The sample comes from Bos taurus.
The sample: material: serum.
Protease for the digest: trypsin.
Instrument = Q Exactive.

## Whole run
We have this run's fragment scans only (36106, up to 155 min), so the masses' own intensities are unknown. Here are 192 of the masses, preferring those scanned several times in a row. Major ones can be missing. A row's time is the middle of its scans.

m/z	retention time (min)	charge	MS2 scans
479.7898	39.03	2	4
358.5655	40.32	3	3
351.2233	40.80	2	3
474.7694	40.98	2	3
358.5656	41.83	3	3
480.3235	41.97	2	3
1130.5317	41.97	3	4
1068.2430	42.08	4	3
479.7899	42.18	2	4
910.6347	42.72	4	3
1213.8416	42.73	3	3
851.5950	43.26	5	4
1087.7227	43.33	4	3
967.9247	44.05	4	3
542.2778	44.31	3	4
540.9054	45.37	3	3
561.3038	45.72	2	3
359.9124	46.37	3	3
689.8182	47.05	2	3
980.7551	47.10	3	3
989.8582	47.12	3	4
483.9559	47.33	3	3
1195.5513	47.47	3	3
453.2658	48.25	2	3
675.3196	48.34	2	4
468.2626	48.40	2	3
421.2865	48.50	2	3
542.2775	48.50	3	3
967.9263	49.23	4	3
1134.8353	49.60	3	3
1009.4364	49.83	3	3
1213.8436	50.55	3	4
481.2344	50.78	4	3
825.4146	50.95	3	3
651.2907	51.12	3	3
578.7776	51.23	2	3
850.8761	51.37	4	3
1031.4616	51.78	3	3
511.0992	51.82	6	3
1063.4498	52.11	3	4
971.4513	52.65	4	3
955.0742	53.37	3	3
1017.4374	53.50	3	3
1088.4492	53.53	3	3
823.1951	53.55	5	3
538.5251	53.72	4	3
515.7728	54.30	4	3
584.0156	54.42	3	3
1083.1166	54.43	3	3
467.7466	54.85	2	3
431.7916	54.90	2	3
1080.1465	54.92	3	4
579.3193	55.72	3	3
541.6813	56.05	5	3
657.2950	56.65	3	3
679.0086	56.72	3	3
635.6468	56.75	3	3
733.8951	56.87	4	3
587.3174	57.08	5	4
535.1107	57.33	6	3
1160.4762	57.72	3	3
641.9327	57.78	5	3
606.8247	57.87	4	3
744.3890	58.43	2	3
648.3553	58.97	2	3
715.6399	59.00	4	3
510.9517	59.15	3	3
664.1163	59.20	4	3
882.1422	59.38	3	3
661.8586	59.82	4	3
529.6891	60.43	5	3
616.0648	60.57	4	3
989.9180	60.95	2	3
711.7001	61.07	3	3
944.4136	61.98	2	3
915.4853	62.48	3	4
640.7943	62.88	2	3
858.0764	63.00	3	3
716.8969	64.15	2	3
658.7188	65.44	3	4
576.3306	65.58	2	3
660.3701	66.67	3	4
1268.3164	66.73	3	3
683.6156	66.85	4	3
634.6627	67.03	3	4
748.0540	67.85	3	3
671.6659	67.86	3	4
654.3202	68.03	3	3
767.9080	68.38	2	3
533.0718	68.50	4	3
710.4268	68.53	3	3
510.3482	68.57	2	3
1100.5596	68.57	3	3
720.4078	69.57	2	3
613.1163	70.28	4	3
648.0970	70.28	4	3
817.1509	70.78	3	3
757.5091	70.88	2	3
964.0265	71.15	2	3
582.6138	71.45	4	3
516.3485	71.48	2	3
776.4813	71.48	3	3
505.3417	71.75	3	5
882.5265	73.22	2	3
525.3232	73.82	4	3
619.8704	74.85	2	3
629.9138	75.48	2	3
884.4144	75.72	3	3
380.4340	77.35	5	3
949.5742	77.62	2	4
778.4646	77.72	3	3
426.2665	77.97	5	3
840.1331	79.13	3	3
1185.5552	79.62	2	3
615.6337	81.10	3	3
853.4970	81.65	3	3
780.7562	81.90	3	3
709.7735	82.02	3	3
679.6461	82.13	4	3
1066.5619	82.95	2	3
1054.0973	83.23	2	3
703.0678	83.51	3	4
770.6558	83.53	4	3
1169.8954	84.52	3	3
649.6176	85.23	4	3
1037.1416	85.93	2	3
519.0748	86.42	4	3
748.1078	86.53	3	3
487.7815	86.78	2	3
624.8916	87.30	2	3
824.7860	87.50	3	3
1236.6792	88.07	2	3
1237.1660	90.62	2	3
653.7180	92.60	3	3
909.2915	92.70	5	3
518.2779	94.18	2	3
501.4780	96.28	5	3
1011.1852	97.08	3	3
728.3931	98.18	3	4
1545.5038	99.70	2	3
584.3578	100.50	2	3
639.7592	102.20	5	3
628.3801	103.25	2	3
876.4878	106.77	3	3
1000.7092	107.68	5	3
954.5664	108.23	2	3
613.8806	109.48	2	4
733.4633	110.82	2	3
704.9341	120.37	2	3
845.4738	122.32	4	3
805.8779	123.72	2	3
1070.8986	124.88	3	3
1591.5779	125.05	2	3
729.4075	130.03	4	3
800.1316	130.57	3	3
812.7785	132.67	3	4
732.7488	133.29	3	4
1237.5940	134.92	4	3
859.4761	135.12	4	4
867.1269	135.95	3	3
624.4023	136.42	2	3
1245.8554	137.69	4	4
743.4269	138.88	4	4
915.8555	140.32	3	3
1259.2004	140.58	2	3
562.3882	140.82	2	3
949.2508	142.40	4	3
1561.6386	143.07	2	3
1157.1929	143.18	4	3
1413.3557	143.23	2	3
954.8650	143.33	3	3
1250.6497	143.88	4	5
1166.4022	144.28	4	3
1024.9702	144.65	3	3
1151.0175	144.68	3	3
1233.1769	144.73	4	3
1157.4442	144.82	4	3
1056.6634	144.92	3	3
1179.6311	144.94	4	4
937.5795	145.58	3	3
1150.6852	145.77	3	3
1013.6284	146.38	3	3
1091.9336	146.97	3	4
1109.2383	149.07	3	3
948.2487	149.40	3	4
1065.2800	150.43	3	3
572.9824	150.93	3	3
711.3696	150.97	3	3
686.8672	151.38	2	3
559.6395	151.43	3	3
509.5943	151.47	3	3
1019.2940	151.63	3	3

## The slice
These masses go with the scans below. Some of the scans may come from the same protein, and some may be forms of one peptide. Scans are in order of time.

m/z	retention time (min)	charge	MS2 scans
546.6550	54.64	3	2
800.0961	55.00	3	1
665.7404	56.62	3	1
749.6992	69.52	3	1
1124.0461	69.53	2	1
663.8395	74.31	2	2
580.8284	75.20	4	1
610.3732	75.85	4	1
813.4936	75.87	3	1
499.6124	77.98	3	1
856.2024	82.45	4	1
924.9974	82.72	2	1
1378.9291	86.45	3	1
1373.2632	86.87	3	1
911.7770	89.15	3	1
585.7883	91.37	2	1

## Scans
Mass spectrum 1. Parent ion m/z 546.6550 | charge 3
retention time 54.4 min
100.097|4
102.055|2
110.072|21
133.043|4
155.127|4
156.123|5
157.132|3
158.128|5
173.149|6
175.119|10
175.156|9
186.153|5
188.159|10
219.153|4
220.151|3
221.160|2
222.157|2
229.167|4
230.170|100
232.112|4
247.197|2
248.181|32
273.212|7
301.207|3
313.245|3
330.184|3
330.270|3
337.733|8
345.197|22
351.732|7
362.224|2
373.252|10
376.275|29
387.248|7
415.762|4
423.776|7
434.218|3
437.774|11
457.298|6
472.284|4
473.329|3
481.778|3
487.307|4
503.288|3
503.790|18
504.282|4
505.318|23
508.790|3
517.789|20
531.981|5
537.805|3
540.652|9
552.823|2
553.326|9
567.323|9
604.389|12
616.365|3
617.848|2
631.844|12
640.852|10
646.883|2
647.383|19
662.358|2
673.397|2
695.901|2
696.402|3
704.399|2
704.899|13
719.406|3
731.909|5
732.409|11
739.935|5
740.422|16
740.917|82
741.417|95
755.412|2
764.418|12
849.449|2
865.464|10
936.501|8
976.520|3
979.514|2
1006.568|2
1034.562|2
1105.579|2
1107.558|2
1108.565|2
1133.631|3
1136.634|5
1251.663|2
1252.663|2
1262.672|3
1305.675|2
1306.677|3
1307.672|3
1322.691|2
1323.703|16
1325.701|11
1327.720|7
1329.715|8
Best candidate: (+229.16)-DK(+229.16)ATC(+57.02)VEK(+229.16) [firm, 99%]
Ion assignments: 230.170 = whole tag, 376.275 = y1, 505.318 = y2, 345.197 = b1, 517.789 = b5²⁺, 647.383 = y7²⁺, 631.844 = b7²⁺, 764.418 = y4, 604.389 = y3, 437.774 = b4²⁺, 865.464 = y5, 540.652 = parent-H2O³⁺, 567.323 = b6²⁺, 936.501 = y6, 351.732 = b2²⁺, 387.248 = b3²⁺, 487.307 = y2-H2O, 133.043 = Imm-C(cam), 1262.672 = b7, 1133.631 = b6, 102.055 = Imm-E, 1034.562 = b5

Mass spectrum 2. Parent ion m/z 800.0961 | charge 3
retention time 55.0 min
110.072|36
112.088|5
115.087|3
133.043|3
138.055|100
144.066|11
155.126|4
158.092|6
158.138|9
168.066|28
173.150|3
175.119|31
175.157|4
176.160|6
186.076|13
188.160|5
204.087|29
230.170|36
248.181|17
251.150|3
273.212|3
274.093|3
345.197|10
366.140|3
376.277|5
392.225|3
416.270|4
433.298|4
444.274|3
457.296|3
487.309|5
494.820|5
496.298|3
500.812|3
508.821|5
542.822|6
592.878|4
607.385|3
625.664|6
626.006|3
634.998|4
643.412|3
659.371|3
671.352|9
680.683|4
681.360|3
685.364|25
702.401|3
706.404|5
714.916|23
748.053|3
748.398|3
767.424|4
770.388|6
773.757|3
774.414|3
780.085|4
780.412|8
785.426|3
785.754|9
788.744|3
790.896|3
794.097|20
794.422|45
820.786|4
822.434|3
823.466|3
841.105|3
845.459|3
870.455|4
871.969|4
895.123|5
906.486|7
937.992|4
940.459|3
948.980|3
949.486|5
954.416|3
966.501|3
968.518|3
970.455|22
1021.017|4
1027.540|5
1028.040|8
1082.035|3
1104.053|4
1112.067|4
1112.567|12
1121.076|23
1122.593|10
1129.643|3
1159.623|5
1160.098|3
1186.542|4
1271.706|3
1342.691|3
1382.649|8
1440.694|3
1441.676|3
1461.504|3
Best candidate: (+229.16)-DGTRK(+229.16)PVTDAENC(+57.02)HLAR [firm, 99%]
Ion assignments: 794.422 = parent-NH3³⁺, 110.072 = Imm-H, 230.170 = whole tag, 175.119 = y1, 685.364 = y16³⁺, 714.916 = b9²⁺, 970.455 = y8, 794.097 = parent-H2O³⁺, 1112.567 = b16²⁺, 345.197 = b1, 1028.040 = y16²⁺ isotope, 1382.649 = y12, 158.092 = y1-NH3, 1027.540 = y16²⁺, 706.404 = b9-NH3²⁺, 112.088 = Imm-R-NH3, 508.821 = b5²⁺, 870.455 = y13²⁺, 871.969 = b12²⁺, 1104.053 = b16-NH3²⁺, 1186.542 = y10, 133.043 = Imm-C(cam), 496.298 = y4, 659.371 = b4

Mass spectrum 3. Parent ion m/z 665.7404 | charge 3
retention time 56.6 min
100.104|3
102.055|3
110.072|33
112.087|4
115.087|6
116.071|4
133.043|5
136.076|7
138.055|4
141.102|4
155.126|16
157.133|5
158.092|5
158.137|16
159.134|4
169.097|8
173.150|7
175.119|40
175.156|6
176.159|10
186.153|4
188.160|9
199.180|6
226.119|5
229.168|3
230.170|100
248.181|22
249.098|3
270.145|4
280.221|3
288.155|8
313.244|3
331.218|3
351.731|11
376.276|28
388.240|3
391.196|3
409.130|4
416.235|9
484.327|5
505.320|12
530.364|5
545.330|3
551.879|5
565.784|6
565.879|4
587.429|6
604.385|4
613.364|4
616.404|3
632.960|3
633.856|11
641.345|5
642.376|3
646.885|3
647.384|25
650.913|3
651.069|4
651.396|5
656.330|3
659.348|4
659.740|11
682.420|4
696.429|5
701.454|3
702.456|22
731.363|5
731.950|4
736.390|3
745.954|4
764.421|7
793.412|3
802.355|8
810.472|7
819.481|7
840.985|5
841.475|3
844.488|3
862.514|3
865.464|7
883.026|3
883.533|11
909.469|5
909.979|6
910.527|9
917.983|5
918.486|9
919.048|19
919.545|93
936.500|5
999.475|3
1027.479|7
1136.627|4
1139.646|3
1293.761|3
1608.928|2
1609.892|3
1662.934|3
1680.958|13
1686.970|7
Compared with scan 1, the neutral mass is about 357.26 Da heavier. Recurring here: that scan's y1, y2, y3, y4, y5, y6 and y7²⁺. Moved by the same mass, divided by the ion's charge: that scan's b1 to 702.456 (b2 here), b2²⁺ to 530.364 (b3²⁺ here), b3²⁺ to 565.879 (b4²⁺ here), b4²⁺ to 616.404 (b5²⁺ here), b6²⁺ to 745.954 (b7²⁺ here).
Best candidate: (+229.16)-K(+229.16)DK(+229.16)ATC(+57.02)VEK(+229.16) [firm, 99%]
Ion assignments: 230.170 = whole tag, 376.276 = y1, 647.384 = y7²⁺, 702.456 = b2, 505.320 = y2, 351.731 = b2²⁺, 659.740 = parent-H2O³⁺, 918.486 = y6-H2O, 810.472 = b8²⁺, 764.421 = y4, 865.464 = y5, 587.429 = b1, 530.364 = b3²⁺, 133.043 = Imm-C(cam), 936.500 = y6, 565.879 = b4²⁺, 604.385 = y3, 745.954 = b7²⁺, 1293.761 = y7, 616.404 = b5²⁺, 102.055 = Imm-E

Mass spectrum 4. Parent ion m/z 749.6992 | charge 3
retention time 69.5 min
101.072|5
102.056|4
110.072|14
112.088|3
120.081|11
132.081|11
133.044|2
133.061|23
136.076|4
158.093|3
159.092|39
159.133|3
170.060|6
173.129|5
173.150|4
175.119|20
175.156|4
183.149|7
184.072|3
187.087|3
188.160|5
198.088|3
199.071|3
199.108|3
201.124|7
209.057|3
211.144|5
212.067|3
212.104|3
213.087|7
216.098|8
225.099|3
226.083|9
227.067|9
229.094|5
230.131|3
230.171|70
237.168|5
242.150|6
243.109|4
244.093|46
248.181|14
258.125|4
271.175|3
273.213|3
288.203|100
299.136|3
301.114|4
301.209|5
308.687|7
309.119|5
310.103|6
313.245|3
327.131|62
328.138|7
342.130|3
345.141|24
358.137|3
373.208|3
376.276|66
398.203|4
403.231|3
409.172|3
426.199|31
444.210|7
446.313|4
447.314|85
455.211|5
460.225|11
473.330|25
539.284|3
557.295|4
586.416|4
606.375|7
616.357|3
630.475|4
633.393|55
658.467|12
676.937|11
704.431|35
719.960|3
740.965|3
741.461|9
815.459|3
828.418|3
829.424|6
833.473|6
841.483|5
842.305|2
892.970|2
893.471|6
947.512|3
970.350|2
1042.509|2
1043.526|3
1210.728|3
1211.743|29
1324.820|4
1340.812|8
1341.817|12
Best candidate: DQTVIQNTDGNNNEAWAK(+229.16) [firm, 99%]
Ion assignments: 447.314 = y2, 230.171 = whole tag, 376.276 = y1, 327.131 = b3-H2O, 633.393 = y3, 244.093 = b2, 159.092 = Imm-W, 704.431 = y4, 426.199 = b4-H2O, 345.141 = b3, 227.067 = b2-NH3, 226.083 = b2-H2O, 216.098 = a2, 308.687 = y3-NH3²⁺, 444.210 = b4, 201.124 = int TV, 242.150 = int IQ, 833.473 = y5, 173.129 = int TV-CO, 229.094 = int NN, 101.072 = Imm-Q, 243.109 = int QN, 258.125 = int AW, 557.295 = b5, 102.056 = Imm-E, 230.131 = int AW-CO, 539.284 = b5-H2O, 815.459 = y5-H2O, 358.137 = int NNE, 947.512 = y6

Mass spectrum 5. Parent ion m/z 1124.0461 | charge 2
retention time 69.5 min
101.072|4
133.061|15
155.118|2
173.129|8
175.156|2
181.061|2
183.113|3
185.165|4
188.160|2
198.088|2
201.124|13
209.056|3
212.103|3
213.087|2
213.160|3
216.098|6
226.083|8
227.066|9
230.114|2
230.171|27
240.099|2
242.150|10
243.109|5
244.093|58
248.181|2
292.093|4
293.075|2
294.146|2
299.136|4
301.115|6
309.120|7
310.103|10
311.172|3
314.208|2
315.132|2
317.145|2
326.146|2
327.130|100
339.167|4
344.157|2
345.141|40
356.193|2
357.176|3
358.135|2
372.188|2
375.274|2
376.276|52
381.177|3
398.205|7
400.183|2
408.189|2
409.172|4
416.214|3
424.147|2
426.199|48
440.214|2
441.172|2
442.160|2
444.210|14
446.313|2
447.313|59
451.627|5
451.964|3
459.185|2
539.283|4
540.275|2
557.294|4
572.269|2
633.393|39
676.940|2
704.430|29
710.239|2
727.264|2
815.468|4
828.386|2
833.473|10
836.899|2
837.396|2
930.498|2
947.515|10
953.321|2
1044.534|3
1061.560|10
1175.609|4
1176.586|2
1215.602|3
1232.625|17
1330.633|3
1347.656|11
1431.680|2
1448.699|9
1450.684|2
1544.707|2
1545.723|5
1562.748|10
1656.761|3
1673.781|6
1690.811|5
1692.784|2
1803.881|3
Same neutral mass as scan 4, in a different charge state and at about the same time. Recurring here: that scan's b4, b5, y1, y2, y3, y4, y5 and y6.
Best candidate: DQTVIQNTDGNNNEAWAK(+229.16) [firm, 99%]
Ion assignments: 327.130 = b3-H2O, 447.313 = y2, 244.093 = b2, 376.276 = y1, 426.199 = b4-H2O, 345.141 = b3, 633.393 = y3, 704.430 = y4, 230.171 = whole tag, 1232.625 = y9, 444.210 = b4, 201.124 = int TV, 1347.656 = y10, 833.473 = y5, 947.515 = y6, 1562.748 = y12, 242.150 = int IQ, 1061.560 = y7, 227.066 = b2-NH3, 1448.699 = y11, 226.083 = b2-H2O, 173.129 = int TV-CO, 216.098 = a2, 1673.781 = y13-NH3, 1545.723 = y12-NH3, 243.109 = int QN, 1690.811 = y13, 557.294 = b5, 101.072 = Imm-Q, 815.468 = y5-H2O, 1175.609 = y8, 539.283 = b5-H2O, 185.165 = int VI-CO, 212.103 = int QT-H2O, 416.214 = a4, 1215.602 = y9-NH3, 1044.534 = y7-NH3, 213.160 = int VI, 1803.881 = y14, 1330.633 = y10-NH3, 183.113 = int TV-H2O, 317.145 = a3, 314.208 = int TVI, 837.396 = y13-NH3²⁺, 356.193 = int IQN, 344.157 = int QNT, 836.899 = y13-H2O²⁺, 1431.680 = y11-NH3, 930.498 = y6-NH3, 326.146 = int QNT-H2O, 358.135 = int NNE, 230.114 = int QT, 315.132 = int NEA, 459.185 = int QNTD

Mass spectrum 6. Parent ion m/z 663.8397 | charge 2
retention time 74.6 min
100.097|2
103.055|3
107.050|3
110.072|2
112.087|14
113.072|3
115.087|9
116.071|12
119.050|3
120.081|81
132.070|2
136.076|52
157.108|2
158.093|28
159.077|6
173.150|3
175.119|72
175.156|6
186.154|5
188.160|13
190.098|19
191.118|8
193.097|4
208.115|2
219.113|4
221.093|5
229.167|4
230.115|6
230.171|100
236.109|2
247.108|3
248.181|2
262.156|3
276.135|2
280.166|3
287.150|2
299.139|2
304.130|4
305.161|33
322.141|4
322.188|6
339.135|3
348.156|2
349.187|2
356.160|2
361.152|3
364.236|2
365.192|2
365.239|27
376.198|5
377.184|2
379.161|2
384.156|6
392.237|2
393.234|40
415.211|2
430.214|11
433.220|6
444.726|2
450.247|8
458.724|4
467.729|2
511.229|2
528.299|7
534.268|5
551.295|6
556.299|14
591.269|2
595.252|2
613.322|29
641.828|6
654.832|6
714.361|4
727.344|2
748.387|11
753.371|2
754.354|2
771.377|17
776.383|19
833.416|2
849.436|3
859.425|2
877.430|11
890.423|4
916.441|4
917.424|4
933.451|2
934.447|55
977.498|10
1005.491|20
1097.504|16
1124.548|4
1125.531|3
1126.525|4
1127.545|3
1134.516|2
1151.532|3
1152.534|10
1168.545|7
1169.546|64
Best candidate: (+229.16)-YYGYTGAFR [firm, 99%]
Ion assignments: 230.171 = whole tag, 120.081 = Imm-F, 175.119 = y1, 934.447 = b6, 136.076 = Imm-Y, 393.234 = b1, 305.161 = y2-NH3, 613.322 = b3, 158.093 = y1-NH3, 365.239 = a1, 1005.491 = b7, 776.383 = b4, 771.377 = y7, 112.087 = Imm-R-NH3, 556.299 = b2, 877.430 = b5, 748.387 = a4, 977.498 = a7, 450.247 = y4, 191.118 = int AF-CO, 528.299 = a2, 384.156 = int YGY, 230.115 = int TGA, 159.077 = int TG, 654.832 = parent-H2O²⁺, 322.188 = y2, 551.295 = y5, 433.220 = y4-NH3, 376.198 = y3-NH3, 221.093 = int YG, 534.268 = y5-NH3, 458.724 = y8-H2O²⁺, 917.424 = y8-NH3, 714.361 = y6, 193.097 = int YG-CO, 219.113 = int AF, 322.141 = int GYT, 916.441 = b6-H2O, 304.130 = int GYT-H2O, 849.436 = a5, 276.135 = int GAF, 379.161 = int GYTG, 754.354 = y7-NH3, 157.108 = y1-H2O, 467.729 = y8²⁺, 859.425 = b5-H2O, 753.371 = y7-H2O, 377.184 = y7-H2O²⁺

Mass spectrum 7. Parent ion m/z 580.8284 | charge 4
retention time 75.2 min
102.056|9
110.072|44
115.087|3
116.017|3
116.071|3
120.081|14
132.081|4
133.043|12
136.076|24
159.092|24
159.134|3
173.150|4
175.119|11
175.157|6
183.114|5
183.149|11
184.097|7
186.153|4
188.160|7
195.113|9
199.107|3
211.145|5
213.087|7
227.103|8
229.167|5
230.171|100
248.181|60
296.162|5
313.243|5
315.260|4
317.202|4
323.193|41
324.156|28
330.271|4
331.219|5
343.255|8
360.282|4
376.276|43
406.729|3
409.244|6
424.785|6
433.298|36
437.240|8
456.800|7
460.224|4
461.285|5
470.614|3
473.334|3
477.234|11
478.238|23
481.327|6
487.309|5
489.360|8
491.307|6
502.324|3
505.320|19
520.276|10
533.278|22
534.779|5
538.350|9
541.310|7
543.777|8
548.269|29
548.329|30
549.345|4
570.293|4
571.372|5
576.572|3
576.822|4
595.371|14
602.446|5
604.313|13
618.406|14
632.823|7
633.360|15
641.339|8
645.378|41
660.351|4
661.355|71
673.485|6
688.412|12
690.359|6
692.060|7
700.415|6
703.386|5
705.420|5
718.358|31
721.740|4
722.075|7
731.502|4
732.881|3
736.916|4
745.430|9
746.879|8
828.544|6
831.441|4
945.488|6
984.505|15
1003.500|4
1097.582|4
Best candidate: (+229.16)-TSDANINWNNLK(+229.16)DK(+229.16) [firm, 99%]
Ion assignments: 230.171 = whole tag, 376.276 = y1, 718.358 = b5, 159.092 = Imm-W, 533.278 = b3, 595.371 = y6²⁺, 604.313 = b4, 688.412 = y7²⁺, 745.430 = y8²⁺, 538.350 = y5²⁺, 481.327 = y4²⁺, 424.785 = y3²⁺, 690.359 = a5, 491.307 = y2, 945.488 = b7, 331.219 = b1, 736.916 = y8-NH3²⁺, 831.441 = b6, 576.822 = parent-NH3⁴⁺ isotope, 576.572 = parent-NH3⁴⁺

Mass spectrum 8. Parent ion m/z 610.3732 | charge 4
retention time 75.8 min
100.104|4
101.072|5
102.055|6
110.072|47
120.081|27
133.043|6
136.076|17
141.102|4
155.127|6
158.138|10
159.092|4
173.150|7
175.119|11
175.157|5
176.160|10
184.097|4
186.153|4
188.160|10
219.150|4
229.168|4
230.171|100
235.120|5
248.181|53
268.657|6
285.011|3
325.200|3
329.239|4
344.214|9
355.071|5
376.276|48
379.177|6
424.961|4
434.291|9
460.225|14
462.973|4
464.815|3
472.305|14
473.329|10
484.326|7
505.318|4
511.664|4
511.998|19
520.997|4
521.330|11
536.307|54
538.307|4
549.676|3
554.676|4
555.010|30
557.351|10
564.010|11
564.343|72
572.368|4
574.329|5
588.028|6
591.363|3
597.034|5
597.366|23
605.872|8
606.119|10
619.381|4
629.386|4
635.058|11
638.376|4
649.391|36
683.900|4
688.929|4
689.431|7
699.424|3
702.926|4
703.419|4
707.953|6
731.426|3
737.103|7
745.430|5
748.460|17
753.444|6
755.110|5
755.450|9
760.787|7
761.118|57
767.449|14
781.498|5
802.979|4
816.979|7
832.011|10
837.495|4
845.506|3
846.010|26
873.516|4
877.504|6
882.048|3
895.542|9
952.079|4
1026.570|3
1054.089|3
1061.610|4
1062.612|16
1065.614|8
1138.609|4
Best candidate: (+229.16)-NLK(+229.16)K(+229.16)ENFEVLC(+57.02)K(+229.16) [firm, 99%]
Ion assignments: 230.171 = whole tag, 564.343 = b8³⁺, 536.307 = y2, 376.276 = y1, 649.391 = y3, 120.081 = Imm-F, 846.010 = b8²⁺, 597.366 = b9³⁺, 748.460 = y4, 472.305 = b6³⁺, 521.330 = b7³⁺, 635.058 = b10³⁺, 606.119 = parent-NH3⁴⁺, 434.291 = b5³⁺, 895.542 = b9²⁺, 344.214 = b1, 605.872 = parent-H2O⁴⁺, 133.043 = Imm-C(cam), 707.953 = b6²⁺, 268.657 = y2²⁺, 102.055 = Imm-E, 877.504 = y5, 952.079 = b10²⁺, 1138.609 = y7, 837.495 = b8-NH3²⁺, 731.426 = y4-NH3, 325.200 = y3²⁺

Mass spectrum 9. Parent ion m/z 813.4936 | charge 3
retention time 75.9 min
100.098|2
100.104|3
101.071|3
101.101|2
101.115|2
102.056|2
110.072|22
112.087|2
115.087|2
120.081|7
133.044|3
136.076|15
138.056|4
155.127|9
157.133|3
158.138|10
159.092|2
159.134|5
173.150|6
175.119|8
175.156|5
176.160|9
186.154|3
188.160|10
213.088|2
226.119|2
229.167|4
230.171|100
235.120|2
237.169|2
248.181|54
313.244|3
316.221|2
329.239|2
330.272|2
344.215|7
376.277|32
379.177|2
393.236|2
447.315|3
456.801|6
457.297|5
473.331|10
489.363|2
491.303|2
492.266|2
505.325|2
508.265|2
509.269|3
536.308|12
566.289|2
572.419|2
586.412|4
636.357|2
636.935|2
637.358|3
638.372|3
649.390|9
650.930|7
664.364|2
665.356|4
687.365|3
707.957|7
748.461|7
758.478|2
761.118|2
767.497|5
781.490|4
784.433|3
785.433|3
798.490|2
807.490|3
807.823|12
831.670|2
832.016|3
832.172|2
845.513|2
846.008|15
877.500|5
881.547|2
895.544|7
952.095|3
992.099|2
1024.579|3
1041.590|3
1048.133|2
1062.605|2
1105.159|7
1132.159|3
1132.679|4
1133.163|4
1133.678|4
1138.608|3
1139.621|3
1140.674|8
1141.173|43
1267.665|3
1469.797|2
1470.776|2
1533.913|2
Same neutral mass as scan 8, at another charge and at about the same time. The peaks in common include that scan's b9²⁺, b10²⁺, y1, y2, y3, y4, y5 and y7.
Best candidate: (+229.16)-NLK(+229.16)K(+229.16)ENFEVLC(+57.02)K(+229.16) [firm, 99%]
Ion assignments: 230.171 = whole tag, 376.277 = y1, 846.008 = b8²⁺, 536.308 = y2, 807.823 = parent-NH3³⁺, 649.390 = y3, 120.081 = Imm-F, 748.461 = y4, 344.215 = b1, 650.930 = b5²⁺, 895.544 = b9²⁺, 707.957 = b6²⁺, 457.297 = b2, 877.500 = y5, 781.490 = b7²⁺, 586.412 = b4²⁺, 1139.621 = y7 isotope, 807.490 = parent-H2O³⁺, 1138.608 = y7, 1024.579 = y6, 952.095 = b10²⁺, 133.044 = Imm-C(cam), 1267.665 = y8, 102.056 = Imm-E, 1048.133 = y11²⁺, 316.221 = a1

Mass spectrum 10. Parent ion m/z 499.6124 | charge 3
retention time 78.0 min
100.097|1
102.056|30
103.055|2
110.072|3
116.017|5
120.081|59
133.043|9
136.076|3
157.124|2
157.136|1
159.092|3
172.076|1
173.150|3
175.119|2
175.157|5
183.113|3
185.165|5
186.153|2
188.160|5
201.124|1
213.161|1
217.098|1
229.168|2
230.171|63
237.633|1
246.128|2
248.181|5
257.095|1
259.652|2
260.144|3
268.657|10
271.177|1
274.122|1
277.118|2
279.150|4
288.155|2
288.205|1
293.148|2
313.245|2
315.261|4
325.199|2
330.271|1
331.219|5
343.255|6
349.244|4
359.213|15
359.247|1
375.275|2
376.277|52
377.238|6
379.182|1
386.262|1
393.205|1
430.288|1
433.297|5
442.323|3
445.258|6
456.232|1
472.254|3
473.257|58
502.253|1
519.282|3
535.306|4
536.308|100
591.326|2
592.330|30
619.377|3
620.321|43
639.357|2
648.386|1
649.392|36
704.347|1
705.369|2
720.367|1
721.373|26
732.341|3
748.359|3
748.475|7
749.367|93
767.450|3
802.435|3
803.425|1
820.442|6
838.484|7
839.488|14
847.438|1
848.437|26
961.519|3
Compared with scan 9, the neutral mass is about 941.64 Da lighter. Shared peaks include that scan's y1, y2 and y3.
Best candidate: (+229.16)-ENFEVLC(+57.02)K(+229.16) [firm, 99%]
Ion assignments: 536.308 = y2, 749.367 = b4, 230.171 = whole tag, 120.081 = Imm-F, 473.257 = b2, 376.277 = y1, 620.321 = b3, 649.392 = y3, 102.056 = Imm-E, 592.330 = a3, 848.437 = b5, 721.373 = a4, 359.213 = b1, 268.657 = y2²⁺, 133.043 = Imm-C(cam), 820.442 = a5, 445.258 = a2, 185.165 = int VL-CO, 331.219 = a1, 260.144 = y2-NH3²⁺, 519.282 = y2-NH3, 961.519 = b6, 732.341 = b4-NH3, 277.118 = int FE, 325.199 = y3²⁺, 246.128 = int LC(+57.02)-CO, 213.161 = int VL, 274.122 = int LC(+57.02), 456.232 = b2-NH3, 359.247 = y1-NH3

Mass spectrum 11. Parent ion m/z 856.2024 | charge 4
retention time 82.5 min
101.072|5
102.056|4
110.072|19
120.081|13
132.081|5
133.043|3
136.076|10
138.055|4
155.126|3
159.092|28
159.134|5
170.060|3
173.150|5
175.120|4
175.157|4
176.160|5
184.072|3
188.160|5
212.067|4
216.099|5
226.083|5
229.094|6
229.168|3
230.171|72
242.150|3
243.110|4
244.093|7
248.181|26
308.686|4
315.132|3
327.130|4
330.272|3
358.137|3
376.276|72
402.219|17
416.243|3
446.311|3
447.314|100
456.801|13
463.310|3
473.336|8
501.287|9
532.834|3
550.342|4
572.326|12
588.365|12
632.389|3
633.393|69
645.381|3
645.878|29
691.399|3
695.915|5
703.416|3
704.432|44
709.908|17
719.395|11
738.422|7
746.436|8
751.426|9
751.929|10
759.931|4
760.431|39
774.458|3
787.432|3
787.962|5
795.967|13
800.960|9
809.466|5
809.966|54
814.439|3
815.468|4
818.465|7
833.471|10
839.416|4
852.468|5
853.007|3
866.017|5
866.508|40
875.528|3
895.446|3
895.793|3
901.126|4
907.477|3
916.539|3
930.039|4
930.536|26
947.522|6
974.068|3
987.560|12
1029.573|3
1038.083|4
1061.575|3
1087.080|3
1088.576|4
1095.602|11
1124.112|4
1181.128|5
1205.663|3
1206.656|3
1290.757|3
Against scan 5, the neutral mass is about 1174.70 Da heavier. The peaks in common include that scan's y1, y2, y3, y4, y5 and y6.
Best candidate: (+229.16)-GDVAFVK(+229.16)DQTVIQNTDGNNNEAWAK(+229.16) [firm, 99%]
Ion assignments: 447.314 = y2, 376.276 = y1, 230.171 = whole tag, 633.393 = y3, 809.966 = b11²⁺, 704.432 = y4, 866.508 = b12²⁺, 760.431 = b10²⁺, 645.878 = b8²⁺, 159.092 = Imm-W, 930.536 = b13²⁺, 709.908 = b9²⁺, 402.219 = b2, 120.081 = Imm-F, 572.326 = b4, 987.560 = b14²⁺, 588.365 = b7²⁺, 1095.602 = b16²⁺, 719.395 = b5, 751.929 = b10-H2O²⁺ isotope, 833.471 = y5, 800.960 = b11-H2O²⁺, 501.287 = b3, 751.426 = b10-H2O²⁺, 244.093 = int DQ, 818.465 = b6, 229.094 = int NN, 947.522 = y6, 216.099 = int NT, 1181.128 = b18²⁺, 101.072 = Imm-Q, 102.056 = Imm-E, 815.468 = y5-H2O, 308.686 = y3-NH3²⁺, 243.110 = int QN, 1038.083 = b15²⁺, 1124.112 = b17²⁺, 1087.080 = b16-NH3²⁺, 242.150 = int IQ, 1290.757 = b8, 315.132 = int NEA, 358.137 = int NNE, 1029.573 = b15-NH3²⁺, 691.399 = a5

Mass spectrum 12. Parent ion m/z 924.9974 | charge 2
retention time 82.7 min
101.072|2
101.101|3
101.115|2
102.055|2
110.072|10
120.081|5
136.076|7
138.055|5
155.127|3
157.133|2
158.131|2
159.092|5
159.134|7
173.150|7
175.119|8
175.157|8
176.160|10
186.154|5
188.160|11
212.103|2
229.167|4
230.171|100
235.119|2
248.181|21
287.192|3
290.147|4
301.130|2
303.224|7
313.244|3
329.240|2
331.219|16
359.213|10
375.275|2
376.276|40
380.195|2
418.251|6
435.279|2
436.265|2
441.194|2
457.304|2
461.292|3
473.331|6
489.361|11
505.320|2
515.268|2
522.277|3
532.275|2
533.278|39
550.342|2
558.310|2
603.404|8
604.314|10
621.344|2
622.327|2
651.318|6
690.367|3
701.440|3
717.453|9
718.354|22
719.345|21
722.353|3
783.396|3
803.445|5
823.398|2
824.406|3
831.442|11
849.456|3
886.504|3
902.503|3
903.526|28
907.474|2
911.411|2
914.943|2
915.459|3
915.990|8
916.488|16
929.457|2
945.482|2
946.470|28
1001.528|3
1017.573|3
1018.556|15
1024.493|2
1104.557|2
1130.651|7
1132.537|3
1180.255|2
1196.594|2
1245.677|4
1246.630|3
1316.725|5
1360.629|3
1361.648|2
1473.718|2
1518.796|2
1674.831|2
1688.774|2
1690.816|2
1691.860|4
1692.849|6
Against scan 7, the neutral mass is about 471.30 Da lighter. The peaks in common include that scan's b1, b3, b4, b5, b6 and y1.
Best candidate: (+229.16)-TSDANIN(+0.98)WNNLK(+229.16) [good, 95%]
Ion assignments: 230.171 = whole tag, 376.276 = y1, 533.278 = b3, 903.526 = y5, 946.470 = b7, 718.354 = b5, 916.488 = parent-NH3²⁺, 331.219 = b1, 1018.556 = y6, 831.442 = b6, 489.361 = y2, 604.314 = b4, 717.453 = y4, 603.404 = y3, 915.990 = parent-H2O²⁺, 303.224 = a1, 418.251 = b2, 159.092 = Imm-W, 1316.725 = y9, 803.445 = a6, 1245.677 = y8, 690.367 = a5, 886.504 = y5-NH3, 1001.528 = y6-NH3, 1360.629 = b10, 1473.718 = b11, 301.130 = int WN, 515.268 = b3-H2O

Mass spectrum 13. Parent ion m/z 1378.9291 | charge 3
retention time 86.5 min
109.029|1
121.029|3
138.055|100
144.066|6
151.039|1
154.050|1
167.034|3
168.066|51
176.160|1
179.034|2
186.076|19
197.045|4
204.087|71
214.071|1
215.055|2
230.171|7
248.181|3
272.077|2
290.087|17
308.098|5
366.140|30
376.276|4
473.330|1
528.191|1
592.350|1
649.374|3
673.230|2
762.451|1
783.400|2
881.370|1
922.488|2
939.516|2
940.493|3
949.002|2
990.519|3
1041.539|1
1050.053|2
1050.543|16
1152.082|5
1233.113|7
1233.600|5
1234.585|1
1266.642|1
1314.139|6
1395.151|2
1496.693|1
Best candidate: (+229.16)-N(+2236.76)SSLC(+57.02)ALC(+57.02)IGSEK(+229.16) selected as M+1 [good, 90%]
Ion assignments: 138.055 = oxonium HexNAc fragment, 204.087 = oxonium HexNAc, 168.066 = oxonium HexNAc-2H2O, 366.140 = oxonium HexHexNAc, 186.076 = oxonium HexNAc-H2O, 290.087 = oxonium NeuGc-H2O, 1050.543 = Y1²⁺, 230.171 = whole tag, 1233.113 = Y3²⁺, 144.066 = oxonium HexNAc fragment, 1314.139 = Y4²⁺, 1152.082 = Y2²⁺, 308.098 = oxonium NeuGc, 376.276 = y1, 649.374 = y4, 949.002 = Y0²⁺, 922.488 = y6, 1395.151 = Y5²⁺, 528.191 = oxonium Hex2HexNAc, 1266.642 = y9, 762.451 = y5, 592.350 = y3

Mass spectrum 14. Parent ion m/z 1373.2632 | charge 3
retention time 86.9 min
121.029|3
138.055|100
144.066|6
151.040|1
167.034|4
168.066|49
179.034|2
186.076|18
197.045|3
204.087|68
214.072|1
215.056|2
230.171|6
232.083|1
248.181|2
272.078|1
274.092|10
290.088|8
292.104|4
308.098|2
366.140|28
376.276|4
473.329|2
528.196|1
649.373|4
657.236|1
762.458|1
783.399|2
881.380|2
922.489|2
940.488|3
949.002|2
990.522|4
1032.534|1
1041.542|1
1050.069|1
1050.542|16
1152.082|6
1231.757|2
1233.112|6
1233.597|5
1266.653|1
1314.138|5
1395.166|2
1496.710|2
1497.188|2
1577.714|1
Best candidate: (+229.16)-N(+2220.77)SSLC(+57.02)ALC(+57.02)IGSEK(+229.16) [good, 90%]
Ion assignments: 138.055 = oxonium HexNAc fragment, 204.087 = oxonium HexNAc, 168.066 = oxonium HexNAc-2H2O, 366.140 = oxonium HexHexNAc, 186.076 = oxonium HexNAc-H2O, 1050.542 = Y1²⁺, 274.092 = oxonium NeuAc-H2O, 290.088 = oxonium NeuGc-H2O, 230.171 = whole tag, 144.066 = oxonium HexNAc fragment, 1152.082 = Y2²⁺, 1233.112 = Y3²⁺, 1314.138 = Y4²⁺, 292.104 = oxonium NeuAc, 376.276 = y1, 649.373 = y4, 922.489 = y6, 949.002 = Y0²⁺, 308.098 = oxonium NeuGc, 1395.166 = Y5²⁺, 528.196 = oxonium Hex2HexNAc, 762.458 = y5, 657.236 = oxonium HexHexNAcNeuAc

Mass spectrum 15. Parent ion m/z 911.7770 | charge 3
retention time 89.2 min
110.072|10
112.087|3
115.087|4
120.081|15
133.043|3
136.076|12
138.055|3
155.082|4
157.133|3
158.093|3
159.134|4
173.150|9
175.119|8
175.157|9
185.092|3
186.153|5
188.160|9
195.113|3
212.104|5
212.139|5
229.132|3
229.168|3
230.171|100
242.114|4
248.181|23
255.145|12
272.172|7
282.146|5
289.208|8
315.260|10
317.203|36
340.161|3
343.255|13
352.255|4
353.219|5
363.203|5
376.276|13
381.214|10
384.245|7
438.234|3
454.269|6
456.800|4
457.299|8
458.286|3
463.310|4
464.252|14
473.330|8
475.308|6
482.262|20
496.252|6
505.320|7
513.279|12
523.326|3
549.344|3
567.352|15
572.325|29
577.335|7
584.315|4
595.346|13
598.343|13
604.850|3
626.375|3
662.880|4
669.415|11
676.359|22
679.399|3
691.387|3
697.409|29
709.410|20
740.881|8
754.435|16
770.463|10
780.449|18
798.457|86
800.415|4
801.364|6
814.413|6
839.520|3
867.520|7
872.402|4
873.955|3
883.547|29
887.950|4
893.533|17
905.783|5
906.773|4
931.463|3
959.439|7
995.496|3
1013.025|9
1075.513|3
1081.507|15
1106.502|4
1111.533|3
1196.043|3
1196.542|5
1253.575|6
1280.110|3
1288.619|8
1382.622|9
Best candidate: (+229.16)-INN(+0.98)C(+57.02)K(+229.16)FDEFFSAGC(+57.02)APGSPR [good, 95%]
Ion assignments: 230.171 = whole tag, 572.325 = b3, 676.359 = b7²⁺, 1081.507 = y17²⁺, 120.081 = Imm-F, 343.255 = b1, 255.145 = y2-NH3, 513.279 = y5, 315.260 = a1, 1382.622 = y13, 175.119 = y1, 740.881 = b8²⁺, 457.299 = b2, 272.172 = y2, 959.439 = y10, 801.364 = y8, 814.413 = b9²⁺, 1253.575 = y12, 496.252 = y5-NH3, 1196.542 = y19²⁺ isotope, 905.783 = parent-H2O³⁺, 242.114 = int PGS, 1106.502 = y11, 872.402 = y9, 887.950 = b10²⁺, 584.315 = y6, 1280.110 = b19²⁺, 1075.513 = b14²⁺, 158.093 = y1-NH3, 1196.043 = y19²⁺, 995.496 = b13²⁺, 133.043 = Imm-C(cam), 112.087 = Imm-R-NH3, 931.463 = b11²⁺

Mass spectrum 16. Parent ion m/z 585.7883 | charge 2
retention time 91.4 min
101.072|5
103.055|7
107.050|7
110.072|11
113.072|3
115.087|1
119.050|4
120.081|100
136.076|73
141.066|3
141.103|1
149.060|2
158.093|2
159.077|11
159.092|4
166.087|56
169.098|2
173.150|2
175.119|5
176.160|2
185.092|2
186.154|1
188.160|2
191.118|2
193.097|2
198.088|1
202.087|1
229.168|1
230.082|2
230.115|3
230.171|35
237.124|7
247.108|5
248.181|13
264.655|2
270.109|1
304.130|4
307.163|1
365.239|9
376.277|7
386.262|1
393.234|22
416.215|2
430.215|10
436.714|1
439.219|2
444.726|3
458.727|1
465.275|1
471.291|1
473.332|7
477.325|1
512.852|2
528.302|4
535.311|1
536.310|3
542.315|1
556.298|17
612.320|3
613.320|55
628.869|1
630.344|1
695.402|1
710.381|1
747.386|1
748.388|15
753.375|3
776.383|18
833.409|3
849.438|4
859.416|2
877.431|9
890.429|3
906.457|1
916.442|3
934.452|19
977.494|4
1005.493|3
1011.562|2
Compared with scan 6, the neutral mass is about 156.10 Da lighter. Recurring here: scan 6's b1, b2, b3, b4, b5, b6 and b7. Shifted by that mass: scan 6's y2 to 166.087 (y1 here).
Best candidate: (+229.16)-YYGYTGAF [firm, 99%]
Ion assignments: 120.081 = Imm-F, 136.076 = Imm-Y, 166.087 = y1, 613.320 = b3, 230.171 = whole tag, 393.234 = b1, 934.452 = b6, 776.383 = b4, 556.298 = b2, 748.388 = a4, 159.077 = int TG, 877.431 = b5, 365.239 = a1, 237.124 = y2, 849.438 = a5, 977.494 = a7, 528.302 = a2, 916.442 = b6-H2O, 230.115 = int TGA, 141.066 = int TG-H2O, 1005.493 = b7, 859.416 = b5-H2O, 906.457 = a6

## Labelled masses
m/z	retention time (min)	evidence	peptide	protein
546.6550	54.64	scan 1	(+229.16)-DK(+229.16)ATC(+57.02)VEK(+229.16)	TF
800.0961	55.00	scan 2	(+229.16)-DGTRK(+229.16)PVTDAENC(+57.02)HLAR	TF
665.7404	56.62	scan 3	(+229.16)-K(+229.16)DK(+229.16)ATC(+57.02)VEK(+229.16)	TF
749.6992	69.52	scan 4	DQTVIQNTDGNNNEAWAK(+229.16)	TF
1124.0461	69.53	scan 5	DQTVIQNTDGNNNEAWAK(+229.16)	TF
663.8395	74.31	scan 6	(+229.16)-YYGYTGAFR	TF (or a close relative)
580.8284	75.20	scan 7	(+229.16)-TSDANINWNNLK(+229.16)DK(+229.16)	TF
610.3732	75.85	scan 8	(+229.16)-NLK(+229.16)K(+229.16)ENFEVLC(+57.02)K(+229.16)	TF
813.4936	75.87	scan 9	(+229.16)-NLK(+229.16)K(+229.16)ENFEVLC(+57.02)K(+229.16)	TF
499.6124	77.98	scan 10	(+229.16)-ENFEVLC(+57.02)K(+229.16)	TF
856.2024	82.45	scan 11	(+229.16)-GDVAFVK(+229.16)DQTVIQNTDGNNNEAWAK(+229.16)	TF
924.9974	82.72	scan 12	(+229.16)-TSDANIN(+0.98)WNNLK(+229.16)	TF
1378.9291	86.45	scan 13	(+229.16)-N(+2236.76)SSLC(+57.02)ALC(+57.02)IGSEK(+229.16) selected as M+1	TF
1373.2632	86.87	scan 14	(+229.16)-N(+2220.77)SSLC(+57.02)ALC(+57.02)IGSEK(+229.16)	TF
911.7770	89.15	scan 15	(+229.16)-INN(+0.98)C(+57.02)K(+229.16)FDEFFSAGC(+57.02)APGSPR	TF
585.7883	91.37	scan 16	(+229.16)-YYGYTGAF	TF (or a close relative)

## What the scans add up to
- Scans 1, 2, 3, 4, 5, 6, 7, 8, 9, 10, 11, 12, 13, 14, 15 and 16: 13 peptides of Serotransferrin (TF, Q29443). These scans cover residues 457-470, 494-526, 540-548, 554-607 and 617-625 of its 704 residues. 2 of the peptides could also come from a close relative.